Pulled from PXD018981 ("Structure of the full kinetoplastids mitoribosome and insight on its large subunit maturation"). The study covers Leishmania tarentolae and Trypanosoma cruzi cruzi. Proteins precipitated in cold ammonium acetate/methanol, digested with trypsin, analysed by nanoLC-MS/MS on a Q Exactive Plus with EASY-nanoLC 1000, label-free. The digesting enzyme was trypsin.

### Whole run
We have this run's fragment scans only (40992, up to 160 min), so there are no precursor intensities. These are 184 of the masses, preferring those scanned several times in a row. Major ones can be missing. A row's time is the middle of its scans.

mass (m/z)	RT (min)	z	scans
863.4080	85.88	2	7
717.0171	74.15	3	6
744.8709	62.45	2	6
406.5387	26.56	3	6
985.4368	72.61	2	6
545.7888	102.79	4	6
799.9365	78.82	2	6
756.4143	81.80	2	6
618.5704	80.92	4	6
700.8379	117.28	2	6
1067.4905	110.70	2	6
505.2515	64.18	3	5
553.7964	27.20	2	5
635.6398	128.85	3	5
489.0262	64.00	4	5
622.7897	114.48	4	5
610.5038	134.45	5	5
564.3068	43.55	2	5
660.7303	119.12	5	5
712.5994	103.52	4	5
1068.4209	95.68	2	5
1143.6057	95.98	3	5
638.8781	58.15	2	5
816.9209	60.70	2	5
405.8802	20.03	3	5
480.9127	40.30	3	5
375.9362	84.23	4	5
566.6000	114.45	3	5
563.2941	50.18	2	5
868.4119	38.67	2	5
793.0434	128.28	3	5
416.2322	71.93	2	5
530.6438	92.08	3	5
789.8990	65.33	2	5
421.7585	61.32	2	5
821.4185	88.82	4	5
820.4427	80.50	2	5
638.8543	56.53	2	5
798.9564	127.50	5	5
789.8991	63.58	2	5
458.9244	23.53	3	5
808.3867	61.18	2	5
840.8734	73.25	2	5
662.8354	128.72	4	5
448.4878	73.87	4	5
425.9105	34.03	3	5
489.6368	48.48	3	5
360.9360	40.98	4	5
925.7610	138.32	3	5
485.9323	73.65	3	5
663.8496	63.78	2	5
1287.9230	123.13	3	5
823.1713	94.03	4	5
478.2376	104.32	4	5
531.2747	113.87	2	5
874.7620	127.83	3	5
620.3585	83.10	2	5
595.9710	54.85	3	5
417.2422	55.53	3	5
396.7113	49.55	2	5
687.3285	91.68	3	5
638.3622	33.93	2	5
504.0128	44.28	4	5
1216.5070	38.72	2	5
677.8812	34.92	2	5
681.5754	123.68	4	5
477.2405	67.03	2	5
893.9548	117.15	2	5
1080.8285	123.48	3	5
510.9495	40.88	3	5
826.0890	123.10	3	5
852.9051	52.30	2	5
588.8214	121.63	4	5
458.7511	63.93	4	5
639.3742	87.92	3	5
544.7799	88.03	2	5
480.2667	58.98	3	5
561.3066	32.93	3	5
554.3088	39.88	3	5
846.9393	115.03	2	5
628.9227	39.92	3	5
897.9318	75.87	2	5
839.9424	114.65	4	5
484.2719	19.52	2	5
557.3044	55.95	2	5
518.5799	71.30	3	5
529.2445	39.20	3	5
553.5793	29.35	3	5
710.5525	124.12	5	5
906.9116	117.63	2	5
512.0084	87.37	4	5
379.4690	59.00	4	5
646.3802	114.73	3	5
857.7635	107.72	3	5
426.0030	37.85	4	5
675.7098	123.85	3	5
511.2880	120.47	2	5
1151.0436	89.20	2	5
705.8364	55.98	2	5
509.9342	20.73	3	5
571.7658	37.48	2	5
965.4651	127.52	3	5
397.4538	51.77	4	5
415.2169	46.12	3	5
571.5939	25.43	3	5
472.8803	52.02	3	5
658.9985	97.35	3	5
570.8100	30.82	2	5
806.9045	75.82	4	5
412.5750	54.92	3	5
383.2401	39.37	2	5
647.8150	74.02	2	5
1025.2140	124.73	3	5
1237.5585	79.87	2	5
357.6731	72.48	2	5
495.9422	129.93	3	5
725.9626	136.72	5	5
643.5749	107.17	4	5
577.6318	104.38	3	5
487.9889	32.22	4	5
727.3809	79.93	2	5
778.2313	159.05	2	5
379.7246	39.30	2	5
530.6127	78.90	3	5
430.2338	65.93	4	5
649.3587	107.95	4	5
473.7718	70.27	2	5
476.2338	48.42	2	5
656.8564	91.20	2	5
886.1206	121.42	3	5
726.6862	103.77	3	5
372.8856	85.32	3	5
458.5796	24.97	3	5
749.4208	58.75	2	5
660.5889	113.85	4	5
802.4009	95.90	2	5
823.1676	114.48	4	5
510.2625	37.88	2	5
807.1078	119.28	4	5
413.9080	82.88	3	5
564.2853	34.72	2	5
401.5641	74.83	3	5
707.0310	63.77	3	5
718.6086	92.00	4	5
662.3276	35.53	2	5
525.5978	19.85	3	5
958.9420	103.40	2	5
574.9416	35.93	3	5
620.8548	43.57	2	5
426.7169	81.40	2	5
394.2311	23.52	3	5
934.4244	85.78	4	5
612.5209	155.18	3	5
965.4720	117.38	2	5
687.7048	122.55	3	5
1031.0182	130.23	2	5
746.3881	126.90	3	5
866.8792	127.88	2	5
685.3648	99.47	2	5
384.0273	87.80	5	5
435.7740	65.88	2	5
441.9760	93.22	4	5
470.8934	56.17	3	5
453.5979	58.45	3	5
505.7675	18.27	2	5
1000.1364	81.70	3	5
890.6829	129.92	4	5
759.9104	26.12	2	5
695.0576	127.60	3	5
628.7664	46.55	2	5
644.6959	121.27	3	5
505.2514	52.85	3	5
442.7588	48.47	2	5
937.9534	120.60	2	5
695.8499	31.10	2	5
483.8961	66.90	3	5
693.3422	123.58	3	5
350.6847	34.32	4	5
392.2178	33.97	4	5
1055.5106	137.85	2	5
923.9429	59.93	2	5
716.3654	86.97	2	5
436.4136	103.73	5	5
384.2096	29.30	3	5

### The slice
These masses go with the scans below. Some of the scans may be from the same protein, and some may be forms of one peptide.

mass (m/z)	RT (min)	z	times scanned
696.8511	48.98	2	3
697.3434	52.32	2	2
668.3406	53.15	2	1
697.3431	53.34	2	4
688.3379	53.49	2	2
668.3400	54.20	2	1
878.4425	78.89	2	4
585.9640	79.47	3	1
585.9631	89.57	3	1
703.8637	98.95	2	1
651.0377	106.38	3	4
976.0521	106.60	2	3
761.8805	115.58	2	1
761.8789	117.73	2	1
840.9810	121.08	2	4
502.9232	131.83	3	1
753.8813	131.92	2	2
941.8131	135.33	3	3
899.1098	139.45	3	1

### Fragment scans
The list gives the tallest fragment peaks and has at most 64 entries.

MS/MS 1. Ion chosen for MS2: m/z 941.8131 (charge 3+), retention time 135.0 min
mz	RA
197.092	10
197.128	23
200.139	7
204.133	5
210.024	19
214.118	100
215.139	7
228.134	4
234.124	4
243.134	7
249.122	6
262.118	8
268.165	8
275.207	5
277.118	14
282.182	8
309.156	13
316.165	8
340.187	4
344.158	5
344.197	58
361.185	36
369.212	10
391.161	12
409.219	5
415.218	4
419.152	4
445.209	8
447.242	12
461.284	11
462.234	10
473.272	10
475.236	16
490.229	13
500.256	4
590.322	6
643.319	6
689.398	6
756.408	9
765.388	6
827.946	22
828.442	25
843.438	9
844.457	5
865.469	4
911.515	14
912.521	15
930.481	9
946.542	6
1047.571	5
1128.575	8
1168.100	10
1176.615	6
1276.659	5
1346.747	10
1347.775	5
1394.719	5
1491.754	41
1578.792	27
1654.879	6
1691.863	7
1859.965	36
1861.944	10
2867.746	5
Leading candidate: VNFEPVFMPALSPSMETGTVVEWKK (prob. 99%)
Source protein: Dihydrolipoamide acetyltransferaselike protein (LtaPh_2105601, A0A640KEZ3)
Fragment annotation:
  197.092 b2-NH3
  197.128 int(PV)
  214.118 b2
  234.124 int(NF-CO)
  249.122 int(FE-CO)
  262.118 int(NF)
  275.207 y2
  277.118 int(FE)
  282.182 int(PAL)
  344.158 b3-NH3
  344.197 int(PVF)
  361.185 b3
  369.212 int(PALS)
  391.161 int(NFE)
  461.284 y3
  462.234 a4
  475.236 int(PVFM)
  490.229 b4
  590.322 y4
  689.398 y5
  930.481 y17^2
  946.542 y8
  1047.571 y9
  1176.615 y10
  1394.719 y12
  1491.754 y13
  1578.792 y14
  1691.863 y15
  1859.965 y17

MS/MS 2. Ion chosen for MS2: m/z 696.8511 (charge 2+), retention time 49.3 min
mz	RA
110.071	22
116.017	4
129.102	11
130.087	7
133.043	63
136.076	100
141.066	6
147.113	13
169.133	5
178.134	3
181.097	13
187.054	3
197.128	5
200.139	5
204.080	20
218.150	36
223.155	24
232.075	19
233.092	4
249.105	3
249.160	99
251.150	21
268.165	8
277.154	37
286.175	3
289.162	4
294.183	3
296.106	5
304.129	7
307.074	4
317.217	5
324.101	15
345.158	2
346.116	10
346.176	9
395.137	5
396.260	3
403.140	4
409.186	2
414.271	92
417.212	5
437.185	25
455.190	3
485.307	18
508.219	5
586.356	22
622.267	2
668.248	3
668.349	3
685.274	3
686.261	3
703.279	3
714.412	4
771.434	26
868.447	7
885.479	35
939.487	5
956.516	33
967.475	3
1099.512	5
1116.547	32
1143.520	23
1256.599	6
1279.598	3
Leading candidate: IYC[+57.0215]ANGQTAPVAK (prob. 99%)
Source protein: Dihydrolipoamide acetyltransferaselike protein (LtaPh_2105601, A0A640KEZ3)
Fragment annotation:
  129.102 y1-H2O
  130.087 y1-NH3
  133.043 Imm-C(cam)
  136.076 Imm-Y
  147.113 y1
  169.133 int(PV-CO)
  197.128 int(PV)
  200.139 y2-H2O
  204.080 int(C[+57.0215]A-CO)
  218.150 y2
  232.075 int(C[+57.0215]A)
  249.160 a2
  268.165 int(APV)
  277.154 b2
  296.106 int(YC[+57.0215]-CO)
  317.217 y3
  324.101 int(YC[+57.0215])
  346.116 int(C[+57.0215]AN)
  395.137 int(YC[+57.0215]A)
  396.260 y4-H2O
  403.140 int(C[+57.0215]ANG)
  409.186 a3
  414.271 y4
  437.185 b3
  485.307 y5
  508.219 b4
  586.356 y6
  622.267 b5
  714.412 y7
  771.434 y8
  868.447 y9-NH3
  885.479 y9
  939.487 y10-NH3
  956.516 y10
  1099.512 y11-NH3
  1116.547 y11
  1279.598 y12

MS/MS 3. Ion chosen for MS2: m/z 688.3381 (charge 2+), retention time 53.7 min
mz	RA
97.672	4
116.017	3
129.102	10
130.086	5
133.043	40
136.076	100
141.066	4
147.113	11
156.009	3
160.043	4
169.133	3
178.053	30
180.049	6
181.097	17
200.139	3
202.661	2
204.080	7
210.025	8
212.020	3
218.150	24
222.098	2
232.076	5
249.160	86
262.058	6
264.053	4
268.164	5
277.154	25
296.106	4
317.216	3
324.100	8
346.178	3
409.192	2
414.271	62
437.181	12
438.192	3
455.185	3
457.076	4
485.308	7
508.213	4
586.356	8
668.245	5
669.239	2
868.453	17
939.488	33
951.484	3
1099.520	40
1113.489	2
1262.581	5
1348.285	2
Compared with scan 2, this peptide measures about 17.03 Da lighter. The peaks in common include that scan's b2, b3, y1, y2, y3, y4, y5 and y6. Moved by the same mass: scan 2's y9 to 868.453, y10 to 939.488, y11 to 1099.520, y12 to 1262.581.
Leading candidate: IYC[+57.0215]AN[-17.0265]GQTAPVAK (prob. 50%); alternatively IYC[+57.0215]ANGQ[-17.0265]TAPVAK (prob. 20%)
Source protein: Dihydrolipoamide acetyltransferaselike protein (LtaPh_2105601, A0A640KEZ3), if the peptide is right
Fragment annotation (best match):
  129.102 y1-H2O
  130.086 y1-NH3
  133.043 Imm-C(cam)
  136.076 Imm-Y
  147.113 y1
  200.139 y2-H2O
  204.080 int(C[+57.0215]A-CO)
  218.150 y2
  232.076 int(C[+57.0215]A)
  249.160 a2
  268.164 int(APV)
  277.154 b2
  296.106 int(YC[+57.0215]-CO)
  317.216 y3
  324.100 int(YC[+57.0215])
  409.192 a3
  414.271 y4
  437.181 b3
  485.308 y5
  586.356 y6
  868.453 y9
  939.488 y10
  1099.520 y11
  1262.581 y12

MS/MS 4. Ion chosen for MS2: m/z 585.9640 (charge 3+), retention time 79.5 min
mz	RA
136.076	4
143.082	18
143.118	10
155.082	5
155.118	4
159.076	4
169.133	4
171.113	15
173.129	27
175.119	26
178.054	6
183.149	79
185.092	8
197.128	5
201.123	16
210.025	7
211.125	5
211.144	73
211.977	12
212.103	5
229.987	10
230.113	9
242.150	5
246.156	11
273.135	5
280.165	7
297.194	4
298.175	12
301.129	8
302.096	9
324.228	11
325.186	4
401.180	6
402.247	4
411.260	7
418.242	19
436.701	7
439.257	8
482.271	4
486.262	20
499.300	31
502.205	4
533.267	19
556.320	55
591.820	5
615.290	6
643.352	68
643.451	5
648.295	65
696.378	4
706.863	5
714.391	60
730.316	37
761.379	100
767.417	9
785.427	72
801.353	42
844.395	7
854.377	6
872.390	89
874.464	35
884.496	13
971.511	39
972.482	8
Leading candidate: HYGGSLDAAVAASGPGVAR (prob. 99%)
Source protein: Dihydrolipoamide acetyltransferaselike protein (LtaPh_2105601, A0A640KEZ3)
Fragment annotation:
  136.076 Imm-Y
  143.082 int(AA)
  143.118 int(AV-CO)
  155.082 int(GP)
  159.076 int(AS)
  171.113 int(AV)
  173.129 int(SL-CO)
  175.119 y1
  201.123 int(SL)
  212.103 int(GPG)
  230.113 int(AAS)
  242.150 int(AAV)
  246.156 y2
  273.135 a2
  301.129 b2
  325.186 int(PGVA)
  401.180 b8^2
  402.247 y4
  436.701 b9^2
  482.271 y5-NH3
  499.300 y5
  502.205 b5
  556.320 y6
  615.290 b6
  643.352 y7
  696.378 y8-H2O
  714.391 y8
  730.316 b7
  767.417 y9-H2O
  785.427 y9
  801.353 b8
  844.395 a9
  854.377 b9-H2O
  872.390 b9
  884.496 y10

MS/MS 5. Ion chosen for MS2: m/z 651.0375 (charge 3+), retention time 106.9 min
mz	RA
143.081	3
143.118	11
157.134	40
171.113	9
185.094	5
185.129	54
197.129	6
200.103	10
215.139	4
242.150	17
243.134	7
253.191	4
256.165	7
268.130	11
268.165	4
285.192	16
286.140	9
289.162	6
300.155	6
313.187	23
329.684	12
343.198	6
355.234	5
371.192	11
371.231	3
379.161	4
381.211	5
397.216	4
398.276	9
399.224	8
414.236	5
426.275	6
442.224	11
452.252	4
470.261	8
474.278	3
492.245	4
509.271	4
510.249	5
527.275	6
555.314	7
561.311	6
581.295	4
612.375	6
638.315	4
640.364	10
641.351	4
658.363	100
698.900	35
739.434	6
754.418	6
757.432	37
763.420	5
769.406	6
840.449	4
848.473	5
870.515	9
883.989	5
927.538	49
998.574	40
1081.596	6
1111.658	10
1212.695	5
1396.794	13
Leading candidate: IAAGLEPSTLAGIVPSGKGGR (prob. 99%)
Source protein: Dihydrolipoamide acetyltransferaselike protein (LtaPh_2105601, A0A640KEZ3)
Fragment annotation:
  143.081 int(AA)
  143.118 int(GL-CO)
  157.134 a2
  171.113 int(GL)
  185.094 int(PS)
  185.129 b2
  197.129 int(VP)
  200.103 int(AAG)
  215.139 int(TL)
  242.150 int(AGL)
  243.134 int(LE)
  256.165 b3
  268.130 int(PST-H2O)
  285.192 a4
  286.140 int(PST)
  289.162 y3
  300.155 int(GLE)
  313.187 b4
  329.684 y7^2
  343.198 int(TLAG)
  355.234 int(LAGI)
  371.192 int(AGLE)
  398.276 a5
  399.224 int(PSTL)
  426.275 b5
  470.261 int(PSTLA)
  474.278 y5
  555.314 b6
  561.311 y6
  658.363 y7
  698.900 y15^2
  754.418 y16-H2O^2
  757.432 y8
  763.420 y16^2
  840.449 b9
  848.473 y18^2
  870.515 y9
  883.989 y19^2
  927.538 y10
  998.574 y11
  1081.596 b12
  1111.658 y12
  1396.794 y15

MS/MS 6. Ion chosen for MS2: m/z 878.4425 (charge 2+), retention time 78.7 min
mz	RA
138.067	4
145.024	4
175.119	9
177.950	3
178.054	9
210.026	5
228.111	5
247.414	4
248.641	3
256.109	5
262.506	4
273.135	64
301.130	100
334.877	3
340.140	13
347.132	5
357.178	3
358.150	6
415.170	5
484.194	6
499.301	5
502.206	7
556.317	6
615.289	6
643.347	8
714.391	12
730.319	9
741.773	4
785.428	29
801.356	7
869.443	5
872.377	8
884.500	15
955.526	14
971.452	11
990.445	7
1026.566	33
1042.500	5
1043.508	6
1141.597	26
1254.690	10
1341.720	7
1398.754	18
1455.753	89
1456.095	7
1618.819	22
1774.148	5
Same neutral mass as scan 4, at another charge. The peaks in common include scan 4's b9, y1, y5, y6, y7, y8, y9 and y10.
Leading candidate: HYGGSLDAAVAASGPGVAR (prob. 99%)
Source protein: Dihydrolipoamide acetyltransferaselike protein (LtaPh_2105601, A0A640KEZ3)
Fragment annotation:
  175.119 y1
  273.135 a2
  301.130 b2
  340.140 b3-H2O
  357.178 int(DAAV)
  358.150 b3
  415.170 b4
  484.194 b5-H2O
  499.301 y5
  502.206 b5
  556.317 y6
  615.289 b6
  643.347 y7
  714.391 y8
  730.319 b7
  785.428 y9
  801.356 b8
  869.443 prec-H2O^2
  872.377 b9
  884.500 y10
  955.526 y11
  971.452 b10
  1026.566 y12
  1042.500 b11
  1043.508 b11 isotope
  1141.597 y13
  1254.690 y14
  1341.720 y15
  1398.754 y16
  1455.753 y17
  1618.819 y18

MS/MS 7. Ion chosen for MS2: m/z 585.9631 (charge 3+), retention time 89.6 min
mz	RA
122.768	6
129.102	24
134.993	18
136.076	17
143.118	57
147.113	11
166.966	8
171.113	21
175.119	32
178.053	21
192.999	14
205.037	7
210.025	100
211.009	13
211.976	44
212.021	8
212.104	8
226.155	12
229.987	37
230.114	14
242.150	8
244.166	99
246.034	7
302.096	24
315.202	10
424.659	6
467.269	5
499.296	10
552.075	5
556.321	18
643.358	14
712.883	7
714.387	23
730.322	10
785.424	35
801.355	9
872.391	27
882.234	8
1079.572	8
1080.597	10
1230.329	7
The same precursor as scan 4, but 10 min later. Shared peaks include scan 4's b8, b9, y1, y5, y6, y7, y8 and y9.
Leading candidate: HYGGSLDAAVAASGPGVAR (prob. 99%)
Source protein: Dihydrolipoamide acetyltransferaselike protein (LtaPh_2105601, A0A640KEZ3)
Fragment annotation:
  136.076 Imm-Y
  175.119 y1
  212.104 int(GPG)
  230.114 int(AAS)
  242.150 int(AAV)
  499.296 y5
  556.321 y6
  643.358 y7
  714.387 y8
  730.322 b7
  785.424 y9
  801.355 b8
  872.391 b9

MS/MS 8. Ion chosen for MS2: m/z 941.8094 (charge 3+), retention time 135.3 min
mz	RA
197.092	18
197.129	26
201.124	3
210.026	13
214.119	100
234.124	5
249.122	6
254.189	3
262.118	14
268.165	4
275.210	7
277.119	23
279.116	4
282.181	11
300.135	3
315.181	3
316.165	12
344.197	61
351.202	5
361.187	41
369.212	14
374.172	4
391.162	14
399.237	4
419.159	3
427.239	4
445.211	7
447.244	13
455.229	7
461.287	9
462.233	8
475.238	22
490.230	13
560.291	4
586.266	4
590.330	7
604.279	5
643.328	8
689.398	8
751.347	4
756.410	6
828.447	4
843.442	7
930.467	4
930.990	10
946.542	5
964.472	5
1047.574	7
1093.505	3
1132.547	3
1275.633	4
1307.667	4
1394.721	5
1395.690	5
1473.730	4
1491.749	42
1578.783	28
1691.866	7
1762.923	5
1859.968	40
The same precursor as scan 1 and at about the same time. Recurring here: that scan's y4, y5, y8, y9, y13, y14, y15 and y17.
Leading candidate: VNFEPVFMPALSPSMETGTVVEWKK (prob. 99%)
Source protein: Dihydrolipoamide acetyltransferaselike protein (LtaPh_2105601, A0A640KEZ3)
Fragment annotation:
  197.092 b2-NH3
  197.129 int(PV)
  201.124 int(LS)
  214.119 b2
  234.124 int(NF-CO)
  249.122 int(FE-CO)
  262.118 int(NF)
  275.210 y2
  277.119 int(FE)
  279.116 int(FM)
  282.181 int(PAL)
  300.135 int(MPA)
  315.181 int(WK)
  344.197 int(PVF)
  361.187 b3
  369.212 int(PALS)
  374.172 int(FEP)
  391.162 int(NFE)
  419.159 int(METG)
  461.287 y3
  462.233 a4
  475.238 int(PVFM)
  490.230 b4
  590.330 y4
  643.328 int(PVFMPA)
  689.398 y5
  946.542 y8
  964.472 b8
  1047.574 y9
  1132.547 b10
  1307.667 y11
  1473.730 y13-H2O
  1491.749 y13
  1578.783 y14
  1691.866 y15
  1762.923 y16
  1859.968 y17

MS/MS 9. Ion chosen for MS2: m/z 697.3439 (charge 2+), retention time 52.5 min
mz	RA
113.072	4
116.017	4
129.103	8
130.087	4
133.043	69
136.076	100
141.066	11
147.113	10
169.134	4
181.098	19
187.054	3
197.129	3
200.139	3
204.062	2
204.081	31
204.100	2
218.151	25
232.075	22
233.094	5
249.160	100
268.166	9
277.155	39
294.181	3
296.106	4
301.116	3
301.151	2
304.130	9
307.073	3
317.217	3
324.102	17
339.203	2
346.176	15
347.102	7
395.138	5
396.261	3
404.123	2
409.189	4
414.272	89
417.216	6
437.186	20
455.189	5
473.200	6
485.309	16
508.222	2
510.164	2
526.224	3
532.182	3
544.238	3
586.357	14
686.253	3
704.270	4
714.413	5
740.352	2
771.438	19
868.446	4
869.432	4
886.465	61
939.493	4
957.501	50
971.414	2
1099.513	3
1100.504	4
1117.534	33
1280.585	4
Against scan 2, this peptide measures about 0.99 Da heavier. Recurring here: scan 2's y1, y2, y3, y4, y5, y6, y7 and y8. Moved by the same mass: scan 2's y9 to 886.465, y10 to 957.501, y11 to 1117.534, y12 to 1280.585.
Leading candidate: IYC[+57.0215]AN[+0.9840]GQTAPVAK (prob. 99%)
Source protein: Dihydrolipoamide acetyltransferaselike protein (LtaPh_2105601, A0A640KEZ3)
Fragment annotation:
  129.103 y1-H2O
  130.087 y1-NH3
  133.043 Imm-C(cam)
  136.076 Imm-Y
  147.113 y1
  169.134 int(PV-CO)
  197.129 int(PV)
  200.139 y2-H2O
  204.081 int(C[+57.0215]A-CO)
  218.151 y2
  232.075 int(C[+57.0215]A)
  249.160 a2
  268.166 int(APV)
  277.155 b2
  296.106 int(YC[+57.0215]-CO)
  301.116 int(N[+0.9840]GQ)
  301.151 int(QTA)
  317.217 y3
  324.102 int(YC[+57.0215])
  339.203 int(APVA)
  347.102 int(C[+57.0215]AN[+0.9840])
  395.138 int(YC[+57.0215]A)
  396.261 y4-H2O
  404.123 int(C[+57.0215]AN[+0.9840]G)
  409.189 a3
  414.272 y4
  437.186 b3
  485.309 y5
  508.222 b4
  510.164 int(YC[+57.0215]AN[+0.9840])
  586.357 y6
  714.413 y7
  771.438 y8
  868.446 y9-H2O
  869.432 y9-NH3
  886.465 y9
  939.493 y10-H2O
  957.501 y10
  1099.513 y11-H2O
  1100.504 y11-NH3
  1117.534 y11
  1280.585 y12

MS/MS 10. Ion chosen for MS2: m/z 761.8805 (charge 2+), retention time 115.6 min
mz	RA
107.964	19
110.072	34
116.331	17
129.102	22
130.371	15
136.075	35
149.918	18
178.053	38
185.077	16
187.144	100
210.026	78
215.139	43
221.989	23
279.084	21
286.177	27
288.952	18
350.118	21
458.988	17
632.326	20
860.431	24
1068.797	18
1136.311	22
Leading candidate: TIAMM[+15.9949]VIDAADVEK (prob. 65%); alternatively TIAM[+15.9949]MVIDAADVEK (prob. 25%)
Source protein: Dihydrolipoamide acetyltransferaselike protein (LtaPh_2105601, A0A640KEZ3)
Fragment annotation (best match):
  129.102 y1-H2O
  187.144 a2
  215.139 b2
  286.177 b3
  350.118 int(AMM[+15.9949])
  632.326 y6
  860.431 y8

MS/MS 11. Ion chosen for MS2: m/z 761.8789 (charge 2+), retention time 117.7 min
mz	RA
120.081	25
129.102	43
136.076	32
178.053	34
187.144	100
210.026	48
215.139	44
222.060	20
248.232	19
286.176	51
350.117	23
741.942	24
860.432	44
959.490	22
Leading candidate: TIAMM[+15.9949]VIDAADVEK (prob. 70%); alternatively TIAM[+15.9949]MVIDAADVEK (prob. 20%)
Source protein: Dihydrolipoamide acetyltransferaselike protein (LtaPh_2105601, A0A640KEZ3)
Fragment annotation (best match):
  129.102 y1-H2O
  187.144 a2
  215.139 b2
  286.176 b3
  860.432 y8
  959.490 y9

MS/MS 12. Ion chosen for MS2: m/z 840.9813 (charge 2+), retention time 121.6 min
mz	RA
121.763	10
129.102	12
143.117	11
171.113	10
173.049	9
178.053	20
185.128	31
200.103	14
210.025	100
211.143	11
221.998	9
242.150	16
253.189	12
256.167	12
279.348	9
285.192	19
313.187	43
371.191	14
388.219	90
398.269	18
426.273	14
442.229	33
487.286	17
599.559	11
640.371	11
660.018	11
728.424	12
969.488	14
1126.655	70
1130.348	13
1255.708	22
Relative to scan 5, the neutral mass is about 270.14 Da lighter. The peaks in common include that scan's b2, b3, b4 and b5. Shifted by that mass: scan 5's y7 to 388.219 (y4 here), y8 to 487.286 (y5 here), y11 to 728.424 (y8 here), y15 to 1126.655 (y12 here).
Leading candidate: IAAGLEPSTLAGIVPSGK (prob. 90%)
Source protein: Dihydrolipoamide acetyltransferaselike protein (LtaPh_2105601, A0A640KEZ3)
Fragment annotation:
  129.102 y1-H2O
  143.117 int(GL-CO)
  171.113 int(GL)
  185.128 b2
  200.103 int(AAG)
  242.150 int(AGL)
  256.167 b3
  285.192 a4
  313.187 b4
  371.191 y4-NH3
  388.219 y4
  426.273 b5
  487.286 y5
  640.371 y7-NH3
  728.424 y8
  1126.655 y12
  1255.708 y13

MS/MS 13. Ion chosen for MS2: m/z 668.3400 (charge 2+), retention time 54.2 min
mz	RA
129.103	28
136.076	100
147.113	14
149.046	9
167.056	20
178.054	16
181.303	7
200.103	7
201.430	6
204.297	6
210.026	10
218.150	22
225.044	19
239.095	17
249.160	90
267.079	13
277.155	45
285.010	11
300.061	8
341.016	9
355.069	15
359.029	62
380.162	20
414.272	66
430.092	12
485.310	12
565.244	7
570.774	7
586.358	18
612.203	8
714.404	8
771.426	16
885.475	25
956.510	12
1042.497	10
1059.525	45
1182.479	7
Against scan 2, the neutral mass is about 57.02 Da lighter. The peaks in common include scan 2's y2, y4, y5, y6, y7, y8, y9 and y10. Moved by the same mass: scan 2's b3 to 380.162, b5 to 565.244, y11 to 1059.525.
Leading candidate: IYCANGQTAPVAK (prob. 99%)
Source protein: Dihydrolipoamide acetyltransferaselike protein (LtaPh_2105601, A0A640KEZ3)
Fragment annotation:
  129.103 y1-H2O
  136.076 Imm-Y
  147.113 y1
  218.150 y2
  249.160 a2
  267.079 int(YC)
  277.155 b2
  380.162 b3
  414.272 y4
  485.310 y5
  565.244 b5
  586.358 y6
  714.404 y7
  771.426 y8
  885.475 y9
  956.510 y10
  1042.497 y11-NH3
  1059.525 y11

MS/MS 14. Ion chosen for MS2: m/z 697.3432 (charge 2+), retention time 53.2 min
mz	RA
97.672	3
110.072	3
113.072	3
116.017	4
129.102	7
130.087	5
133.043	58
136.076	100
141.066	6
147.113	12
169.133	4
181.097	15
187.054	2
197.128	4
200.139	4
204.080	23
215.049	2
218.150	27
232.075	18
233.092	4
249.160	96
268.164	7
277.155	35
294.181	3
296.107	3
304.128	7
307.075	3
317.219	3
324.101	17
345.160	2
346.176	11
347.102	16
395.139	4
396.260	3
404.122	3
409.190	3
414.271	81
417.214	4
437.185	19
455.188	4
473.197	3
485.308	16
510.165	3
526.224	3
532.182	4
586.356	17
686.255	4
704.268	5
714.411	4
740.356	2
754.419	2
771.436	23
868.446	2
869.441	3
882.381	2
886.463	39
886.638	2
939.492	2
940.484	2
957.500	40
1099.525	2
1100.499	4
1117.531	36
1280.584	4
The same precursor as scan 9. Shared peaks include scan 9's y5, y6, y7, y8, y9, y10, y11 and y12.
Leading candidate: IYC[+57.0215]AN[+0.9840]GQTAPVAK (prob. 99%)
Source protein: Dihydrolipoamide acetyltransferaselike protein (LtaPh_2105601, A0A640KEZ3)
Fragment annotation:
  129.102 y1-H2O
  130.087 y1-NH3
  133.043 Imm-C(cam)
  136.076 Imm-Y
  147.113 y1
  169.133 int(PV-CO)
  197.128 int(PV)
  200.139 y2-H2O
  204.080 int(C[+57.0215]A-CO)
  218.150 y2
  232.075 int(C[+57.0215]A)
  249.160 a2
  268.164 int(APV)
  277.155 b2
  296.107 int(YC[+57.0215]-CO)
  317.219 y3
  324.101 int(YC[+57.0215])
  347.102 int(C[+57.0215]AN[+0.9840])
  395.139 int(YC[+57.0215]A)
  396.260 y4-H2O
  404.122 int(C[+57.0215]AN[+0.9840]G)
  409.190 a3
  414.271 y4
  437.185 b3
  485.308 y5
  510.165 int(YC[+57.0215]AN[+0.9840])
  586.356 y6
  714.411 y7
  771.436 y8
  868.446 y9-H2O
  869.441 y9-NH3
  886.463 y9
  939.492 y10-H2O
  957.500 y10
  1099.525 y11-H2O
  1100.499 y11-NH3
  1117.531 y11
  1280.584 y12

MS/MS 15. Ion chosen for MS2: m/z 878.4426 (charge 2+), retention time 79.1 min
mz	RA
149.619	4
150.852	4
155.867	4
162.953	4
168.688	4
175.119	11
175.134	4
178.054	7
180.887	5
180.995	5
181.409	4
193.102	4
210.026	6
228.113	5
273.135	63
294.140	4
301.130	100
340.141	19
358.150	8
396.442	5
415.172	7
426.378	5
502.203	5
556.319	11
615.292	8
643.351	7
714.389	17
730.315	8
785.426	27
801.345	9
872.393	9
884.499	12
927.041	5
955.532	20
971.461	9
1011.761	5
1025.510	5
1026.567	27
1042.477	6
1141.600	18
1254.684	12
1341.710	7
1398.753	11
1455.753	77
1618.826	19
Same precursor as scan 6 and at about the same time. Recurring here: scan 6's y10, y11, y12, y13, y14, y15, y17 and y18.
Leading candidate: HYGGSLDAAVAASGPGVAR (prob. 99%)
Source protein: Dihydrolipoamide acetyltransferaselike protein (LtaPh_2105601, A0A640KEZ3)
Fragment annotation:
  175.119 y1
  273.135 a2
  301.130 b2
  340.141 b3-H2O
  358.150 b3
  415.172 b4
  502.203 b5
  556.319 y6
  615.292 b6
  643.351 y7
  714.389 y8
  730.315 b7
  785.426 y9
  801.345 b8
  872.393 b9
  884.499 y10
  955.532 y11
  971.461 b10
  1026.567 y12
  1141.600 y13
  1254.684 y14
  1341.710 y15
  1455.753 y17
  1618.826 y18

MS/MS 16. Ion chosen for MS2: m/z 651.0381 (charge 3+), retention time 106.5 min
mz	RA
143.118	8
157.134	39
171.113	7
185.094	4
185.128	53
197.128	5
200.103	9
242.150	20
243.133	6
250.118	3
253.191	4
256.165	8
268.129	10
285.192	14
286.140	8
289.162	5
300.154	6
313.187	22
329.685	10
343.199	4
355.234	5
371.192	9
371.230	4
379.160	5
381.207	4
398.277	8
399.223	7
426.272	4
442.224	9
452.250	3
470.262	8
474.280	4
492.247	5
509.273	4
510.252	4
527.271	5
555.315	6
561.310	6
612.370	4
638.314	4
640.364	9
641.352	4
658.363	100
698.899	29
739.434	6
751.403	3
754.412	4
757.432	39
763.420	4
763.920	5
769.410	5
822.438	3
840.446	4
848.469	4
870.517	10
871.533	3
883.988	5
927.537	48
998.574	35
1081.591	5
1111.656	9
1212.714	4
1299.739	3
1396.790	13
Same precursor as scan 5 and at about the same time. Recurring here: that scan's y10, y11, y12, y15, y15^2, y16^2, y18^2 and y19^2.
Leading candidate: IAAGLEPSTLAGIVPSGKGGR (prob. 99%)
Source protein: Dihydrolipoamide acetyltransferaselike protein (LtaPh_2105601, A0A640KEZ3)
Fragment annotation:
  143.118 int(GL-CO)
  157.134 a2
  171.113 int(GL)
  185.094 int(PS)
  185.128 b2
  197.128 int(VP)
  200.103 int(AAG)
  242.150 int(AGL)
  243.133 int(LE)
  256.165 b3
  268.129 int(PST-H2O)
  285.192 a4
  286.140 int(PST)
  289.162 y3
  300.154 int(GLE)
  313.187 b4
  329.685 y7^2
  343.199 int(TLAG)
  355.234 int(LAGI)
  371.192 int(AGLE)
  398.277 a5
  399.223 int(PSTL)
  426.272 b5
  470.262 int(PSTLA)
  474.280 y5
  555.315 b6
  561.310 y6
  658.363 y7
  698.899 y15^2
  754.412 y16-H2O^2
  757.432 y8
  763.420 y16^2
  763.920 y16^2 isotope
  822.438 b9-H2O
  840.446 b9
  848.469 y18^2
  870.517 y9
  883.988 y19^2
  927.537 y10
  998.574 y11
  1081.591 b12
  1111.656 y12
  1212.714 y13
  1299.739 y14
  1396.790 y15

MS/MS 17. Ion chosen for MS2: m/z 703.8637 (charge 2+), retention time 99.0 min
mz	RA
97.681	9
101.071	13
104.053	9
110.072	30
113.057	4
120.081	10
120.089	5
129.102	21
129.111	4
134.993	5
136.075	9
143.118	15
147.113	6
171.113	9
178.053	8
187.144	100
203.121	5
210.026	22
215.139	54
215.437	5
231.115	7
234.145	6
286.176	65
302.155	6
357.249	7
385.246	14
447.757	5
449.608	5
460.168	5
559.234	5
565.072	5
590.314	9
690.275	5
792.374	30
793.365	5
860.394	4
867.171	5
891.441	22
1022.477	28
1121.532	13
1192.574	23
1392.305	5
Leading candidate: TIAVMVSDAADVSK (prob. 99%)
Source protein: Dihydrolipoamide acetyltransferaselike protein (LtaPh_2105601, A0A640KEZ3)
Fragment annotation:
  104.053 Imm-M
  129.102 y1-H2O
  143.118 int(AV-CO)
  147.113 y1
  171.113 int(AV)
  187.144 a2
  203.121 int(VM-CO)
  215.139 b2
  231.115 int(VM)
  234.145 y2
  286.176 b3
  302.155 int(AVM)
  357.249 a4
  385.246 b4
  590.314 y6
  792.374 y8
  891.441 y9
  1022.477 y10
  1121.532 y11
  1192.574 y12

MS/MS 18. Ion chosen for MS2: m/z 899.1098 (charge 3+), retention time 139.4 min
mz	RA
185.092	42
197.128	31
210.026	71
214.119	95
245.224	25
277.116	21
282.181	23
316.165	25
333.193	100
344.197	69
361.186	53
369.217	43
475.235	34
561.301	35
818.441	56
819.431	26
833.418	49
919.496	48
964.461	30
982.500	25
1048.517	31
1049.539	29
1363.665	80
Relative to scan 8, this peptide measures about 128.10 Da lighter. The peaks in common include that scan's b2, b3 and b8. Moved by the same mass: scan 8's y3 to 333.193 (y2 here), y5 to 561.301 (y4 here), y8 to 818.441 (y7 here), y9 to 919.496 (y8 here), y13 to 1363.665 (y12 here).
Leading candidate: VNFEPVFMPALSPSMETGTVVEWK (prob. 90%)
Source protein: Dihydrolipoamide acetyltransferaselike protein (LtaPh_2105601, A0A640KEZ3)
Fragment annotation:
  185.092 int(SP)
  197.128 int(PV)
  214.119 b2
  277.116 int(FE)
  282.181 int(PAL)
  316.165 y2-NH3
  333.193 y2
  344.197 int(PVF)
  361.186 b3
  475.235 int(PVFM)
  561.301 y4
  818.441 y7
  833.418 b7
  919.496 y8
  964.461 b8
  1363.665 y12

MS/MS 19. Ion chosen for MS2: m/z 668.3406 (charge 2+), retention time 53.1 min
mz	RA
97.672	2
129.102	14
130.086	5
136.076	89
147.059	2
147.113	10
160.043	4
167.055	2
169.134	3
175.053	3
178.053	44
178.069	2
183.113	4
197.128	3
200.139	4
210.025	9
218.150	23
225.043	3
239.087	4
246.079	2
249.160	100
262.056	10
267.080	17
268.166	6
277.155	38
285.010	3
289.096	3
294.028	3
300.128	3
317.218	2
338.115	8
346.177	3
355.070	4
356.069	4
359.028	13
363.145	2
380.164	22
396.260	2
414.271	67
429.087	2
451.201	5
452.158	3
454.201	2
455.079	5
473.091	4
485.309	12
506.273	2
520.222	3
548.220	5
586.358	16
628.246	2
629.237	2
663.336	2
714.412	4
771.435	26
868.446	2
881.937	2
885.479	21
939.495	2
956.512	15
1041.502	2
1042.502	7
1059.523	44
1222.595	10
Same precursor as scan 13. Shared peaks include scan 13's y4, y5, y6, y7, y8, y9, y10 and y11.
Leading candidate: IYCANGQTAPVAK (prob. 99%)
Source protein: Dihydrolipoamide acetyltransferaselike protein (LtaPh_2105601, A0A640KEZ3)
Fragment annotation:
  129.102 y1-H2O
  130.086 y1-NH3
  136.076 Imm-Y
  147.059 int(CA-CO)
  147.113 y1
  169.134 int(PV-CO)
  175.053 int(CA)
  197.128 int(PV)
  200.139 y2-H2O
  218.150 y2
  239.087 int(YC-CO)
  249.160 a2
  267.080 int(YC)
  268.166 int(APV)
  277.155 b2
  289.096 int(CAN)
  300.128 int(NGQ)
  317.218 y3
  338.115 int(YCA)
  380.164 b3
  396.260 y4-H2O
  414.271 y4
  451.201 b4
  452.158 int(YCAN)
  485.309 y5
  548.220 b5-NH3
  586.358 y6
  714.412 y7
  771.435 y8
  868.446 y9-NH3
  885.479 y9
  939.495 y10-NH3
  956.512 y10
  1042.502 y11-NH3
  1059.523 y11
  1222.595 y12

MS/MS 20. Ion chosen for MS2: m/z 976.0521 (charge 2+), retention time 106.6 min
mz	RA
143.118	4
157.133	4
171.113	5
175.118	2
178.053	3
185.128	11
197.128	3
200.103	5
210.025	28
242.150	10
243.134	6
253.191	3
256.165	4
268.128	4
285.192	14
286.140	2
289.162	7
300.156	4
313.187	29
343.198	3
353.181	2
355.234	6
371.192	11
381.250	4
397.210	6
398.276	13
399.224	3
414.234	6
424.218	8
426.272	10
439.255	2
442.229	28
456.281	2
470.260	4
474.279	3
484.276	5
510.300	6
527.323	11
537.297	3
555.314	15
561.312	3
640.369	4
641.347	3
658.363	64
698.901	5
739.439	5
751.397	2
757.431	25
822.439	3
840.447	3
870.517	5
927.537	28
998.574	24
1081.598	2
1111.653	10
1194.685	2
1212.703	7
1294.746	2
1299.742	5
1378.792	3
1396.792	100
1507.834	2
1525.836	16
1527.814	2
The same neutral mass as scan 5, at another charge and at about the same time. The peaks in common include scan 5's y7, y8, y9, y10, y11, y12, y15 and y15^2.
Leading candidate: IAAGLEPSTLAGIVPSGKGGR (prob. 99%)
Source protein: Dihydrolipoamide acetyltransferaselike protein (LtaPh_2105601, A0A640KEZ3)
Fragment annotation:
  143.118 int(GL-CO)
  157.133 a2
  171.113 int(GL)
  175.118 y1
  185.128 b2
  197.128 int(VP)
  200.103 int(AAG)
  242.150 int(AGL)
  243.134 int(LE)
  256.165 b3
  268.128 int(PST-H2O)
  285.192 a4
  286.140 int(PST)
  289.162 y3
  300.156 int(GLE)
  313.187 b4
  343.198 int(TLAG)
  355.234 int(LAGI)
  371.192 int(AGLE)
  397.210 int(GLEP)
  398.276 a5
  399.224 int(PSTL)
  426.272 b5
  470.260 int(PSTLA)
  474.279 y5
  527.323 a6
  555.314 b6
  561.312 y6
  658.363 y7
  698.901 y15^2
  757.431 y8
  822.439 b9-H2O
  840.447 b9
  870.517 y9
  927.537 y10
  998.574 y11
  1081.598 b12
  1111.653 y12
  1212.703 y13
  1299.742 y14
  1378.792 y15-H2O
  1396.792 y15
  1507.834 y16-H2O
  1525.836 y16

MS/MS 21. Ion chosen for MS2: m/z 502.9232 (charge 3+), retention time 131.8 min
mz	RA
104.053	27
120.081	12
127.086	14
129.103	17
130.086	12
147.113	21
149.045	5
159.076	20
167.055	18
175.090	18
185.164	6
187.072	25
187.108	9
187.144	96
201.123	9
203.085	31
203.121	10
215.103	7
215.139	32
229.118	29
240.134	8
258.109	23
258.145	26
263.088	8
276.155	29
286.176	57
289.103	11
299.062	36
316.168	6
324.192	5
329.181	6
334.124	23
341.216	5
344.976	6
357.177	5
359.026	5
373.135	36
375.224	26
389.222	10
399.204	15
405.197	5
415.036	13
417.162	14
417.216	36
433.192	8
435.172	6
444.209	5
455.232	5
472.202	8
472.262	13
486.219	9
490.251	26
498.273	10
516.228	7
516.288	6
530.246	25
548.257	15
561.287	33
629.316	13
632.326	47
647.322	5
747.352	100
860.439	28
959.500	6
Leading candidate: TIAMMVIDAADVEK (prob. 99%)
Source protein: Dihydrolipoamide acetyltransferaselike protein (LtaPh_2105601, A0A640KEZ3)
Fragment annotation:
  104.053 Imm-M
  129.103 y1-H2O
  130.086 y1-NH3
  147.113 y1
  159.076 int(DA-CO)
  175.090 int(AM-CO)
  187.072 int(DA)
  187.108 int(DV-CO)
  187.144 a2
  201.123 int(ID-CO)
  203.085 int(AM)
  215.103 int(DV)
  215.139 b2
  229.118 int(ID)
  258.109 int(DAA)
  258.145 y2-H2O
  263.088 int(MM)
  276.155 y2
  286.176 b3
  316.168 int(IAM)
  334.124 int(AMM)
  357.177 int(AADV)
  373.135 int(DAAD)
  375.224 y3
  389.222 a4
  399.204 b4-H2O
  417.216 b4
  433.192 int(AMMV)
  490.251 y4
  530.246 b5-H2O
  548.257 b5
  561.287 y5
  629.316 b6-H2O
  632.326 y6
  647.322 b6
  747.352 y7
  860.439 y8
  959.500 y9

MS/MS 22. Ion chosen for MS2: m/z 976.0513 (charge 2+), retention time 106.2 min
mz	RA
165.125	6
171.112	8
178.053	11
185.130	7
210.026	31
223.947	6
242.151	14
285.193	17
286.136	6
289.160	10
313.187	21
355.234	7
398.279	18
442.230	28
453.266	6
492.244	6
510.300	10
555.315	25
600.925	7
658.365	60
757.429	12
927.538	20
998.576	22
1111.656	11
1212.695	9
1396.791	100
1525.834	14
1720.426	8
The same precursor as scan 20 and at about the same time. The peaks in common include scan 20's y7, y8, y10, y11, y12, y13, y15 and y16.
Leading candidate: IAAGLEPSTLAGIVPSGKGGR (prob. 99%)
Source protein: Dihydrolipoamide acetyltransferaselike protein (LtaPh_2105601, A0A640KEZ3)
Fragment annotation:
  171.112 int(GL)
  185.130 b2
  242.151 int(AGL)
  285.193 a4
  289.160 y3
  313.187 b4
  355.234 int(LAGI)
  555.315 b6
  658.365 y7
  757.429 y8
  927.538 y10
  998.576 y11
  1111.656 y12
  1212.695 y13
  1396.791 y15
  1525.834 y16

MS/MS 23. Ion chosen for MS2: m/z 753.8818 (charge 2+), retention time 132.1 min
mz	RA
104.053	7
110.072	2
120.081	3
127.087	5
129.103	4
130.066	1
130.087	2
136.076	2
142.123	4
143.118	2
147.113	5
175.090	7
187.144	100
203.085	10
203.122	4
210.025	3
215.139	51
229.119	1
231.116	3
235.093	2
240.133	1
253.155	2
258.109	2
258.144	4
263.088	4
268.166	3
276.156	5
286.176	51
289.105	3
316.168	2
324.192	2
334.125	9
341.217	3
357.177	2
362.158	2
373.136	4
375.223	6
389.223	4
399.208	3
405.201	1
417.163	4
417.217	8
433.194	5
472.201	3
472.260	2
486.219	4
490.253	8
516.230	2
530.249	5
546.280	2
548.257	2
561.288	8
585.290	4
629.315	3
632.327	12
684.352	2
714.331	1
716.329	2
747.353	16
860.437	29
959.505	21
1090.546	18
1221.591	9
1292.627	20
Same neutral mass as scan 21, in a different charge state and at about the same time. The peaks in common include that scan's y2, y3, y4, y5, y6, y7, y8 and y9.
Leading candidate: TIAMMVIDAADVEK (prob. 99%)
Source protein: Dihydrolipoamide acetyltransferaselike protein (LtaPh_2105601, A0A640KEZ3)
Fragment annotation:
  104.053 Imm-M
  129.103 y1-H2O
  130.087 y1-NH3
  147.113 y1
  175.090 int(AM-CO)
  187.144 a2
  203.085 int(AM)
  203.122 int(MV-CO)
  215.139 b2
  229.119 int(ID)
  231.116 int(MV)
  235.093 int(MM-CO)
  258.109 int(DAA)
  258.144 y2-H2O
  263.088 int(MM)
  268.166 b3-H2O
  276.156 y2
  286.176 b3
  316.168 int(IAM)
  334.125 int(AMM)
  357.177 int(AADV)
  362.158 int(MMV)
  373.136 int(DAAD)
  375.223 y3
  389.223 a4
  399.208 b4-H2O
  417.217 b4
  433.194 int(AMMV)
  490.253 y4
  530.249 b5-H2O
  548.257 b5
  561.288 y5
  629.315 b6-H2O
  632.327 y6
  747.353 y7
  860.437 y8
  959.505 y9
  1090.546 y10
  1221.591 y11
  1292.627 y12

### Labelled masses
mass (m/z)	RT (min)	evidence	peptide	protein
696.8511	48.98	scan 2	IYC[+57.0215]ANGQTAPVAK	Dihydrolipoamide acetyltransferaselike protein (A0A640KEZ3)
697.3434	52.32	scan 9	IYC[+57.0215]AN[+0.9840]GQTAPVAK	Dihydrolipoamide acetyltransferaselike protein (A0A640KEZ3)
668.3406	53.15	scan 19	IYCANGQTAPVAK	Dihydrolipoamide acetyltransferaselike protein (A0A640KEZ3)
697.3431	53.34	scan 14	IYC[+57.0215]AN[+0.9840]GQTAPVAK	Dihydrolipoamide acetyltransferaselike protein (A0A640KEZ3)
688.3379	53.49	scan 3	IYC[+57.0215]AN[-17.0265]GQTAPVAK (uncertain)	Dihydrolipoamide acetyltransferaselike protein (A0A640KEZ3), if the peptide is right
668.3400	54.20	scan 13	IYCANGQTAPVAK	Dihydrolipoamide acetyltransferaselike protein (A0A640KEZ3)
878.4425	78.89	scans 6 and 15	HYGGSLDAAVAASGPGVAR	Dihydrolipoamide acetyltransferaselike protein (A0A640KEZ3)
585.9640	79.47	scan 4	HYGGSLDAAVAASGPGVAR	Dihydrolipoamide acetyltransferaselike protein (A0A640KEZ3)
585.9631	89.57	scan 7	HYGGSLDAAVAASGPGVAR	Dihydrolipoamide acetyltransferaselike protein (A0A640KEZ3)
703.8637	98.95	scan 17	TIAVMVSDAADVSK	Dihydrolipoamide acetyltransferaselike protein (A0A640KEZ3)
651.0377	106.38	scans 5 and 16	IAAGLEPSTLAGIVPSGKGGR	Dihydrolipoamide acetyltransferaselike protein (A0A640KEZ3)
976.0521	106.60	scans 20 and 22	IAAGLEPSTLAGIVPSGKGGR	Dihydrolipoamide acetyltransferaselike protein (A0A640KEZ3)
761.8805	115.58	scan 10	TIAMM[+15.9949]VIDAADVEK (site uncertain)	Dihydrolipoamide acetyltransferaselike protein (A0A640KEZ3)
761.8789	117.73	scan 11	TIAMM[+15.9949]VIDAADVEK (site uncertain)	Dihydrolipoamide acetyltransferaselike protein (A0A640KEZ3)
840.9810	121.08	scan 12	IAAGLEPSTLAGIVPSGK	Dihydrolipoamide acetyltransferaselike protein (A0A640KEZ3)
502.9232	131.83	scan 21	TIAMMVIDAADVEK	Dihydrolipoamide acetyltransferaselike protein (A0A640KEZ3)
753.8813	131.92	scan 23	TIAMMVIDAADVEK	Dihydrolipoamide acetyltransferaselike protein (A0A640KEZ3)
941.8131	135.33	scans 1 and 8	VNFEPVFMPALSPSMETGTVVEWKK	Dihydrolipoamide acetyltransferaselike protein (A0A640KEZ3)
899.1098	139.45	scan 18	VNFEPVFMPALSPSMETGTVVEWK	Dihydrolipoamide acetyltransferaselike protein (A0A640KEZ3)

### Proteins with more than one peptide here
- Scans 1, 2, 4, 5, 6, 7, 8, 9, 10, 11, 12, 13, 14, 15, 16, 17, 18, 19, 20, 21, 22 and 23: 8 peptides of Dihydrolipoamide acetyltransferaselike protein (LtaPh_2105601, A0A640KEZ3). These scans cover residues 10-34, 70-96, 209-222 and 266-305 of its 397 residues. Scan 3 may belong here too.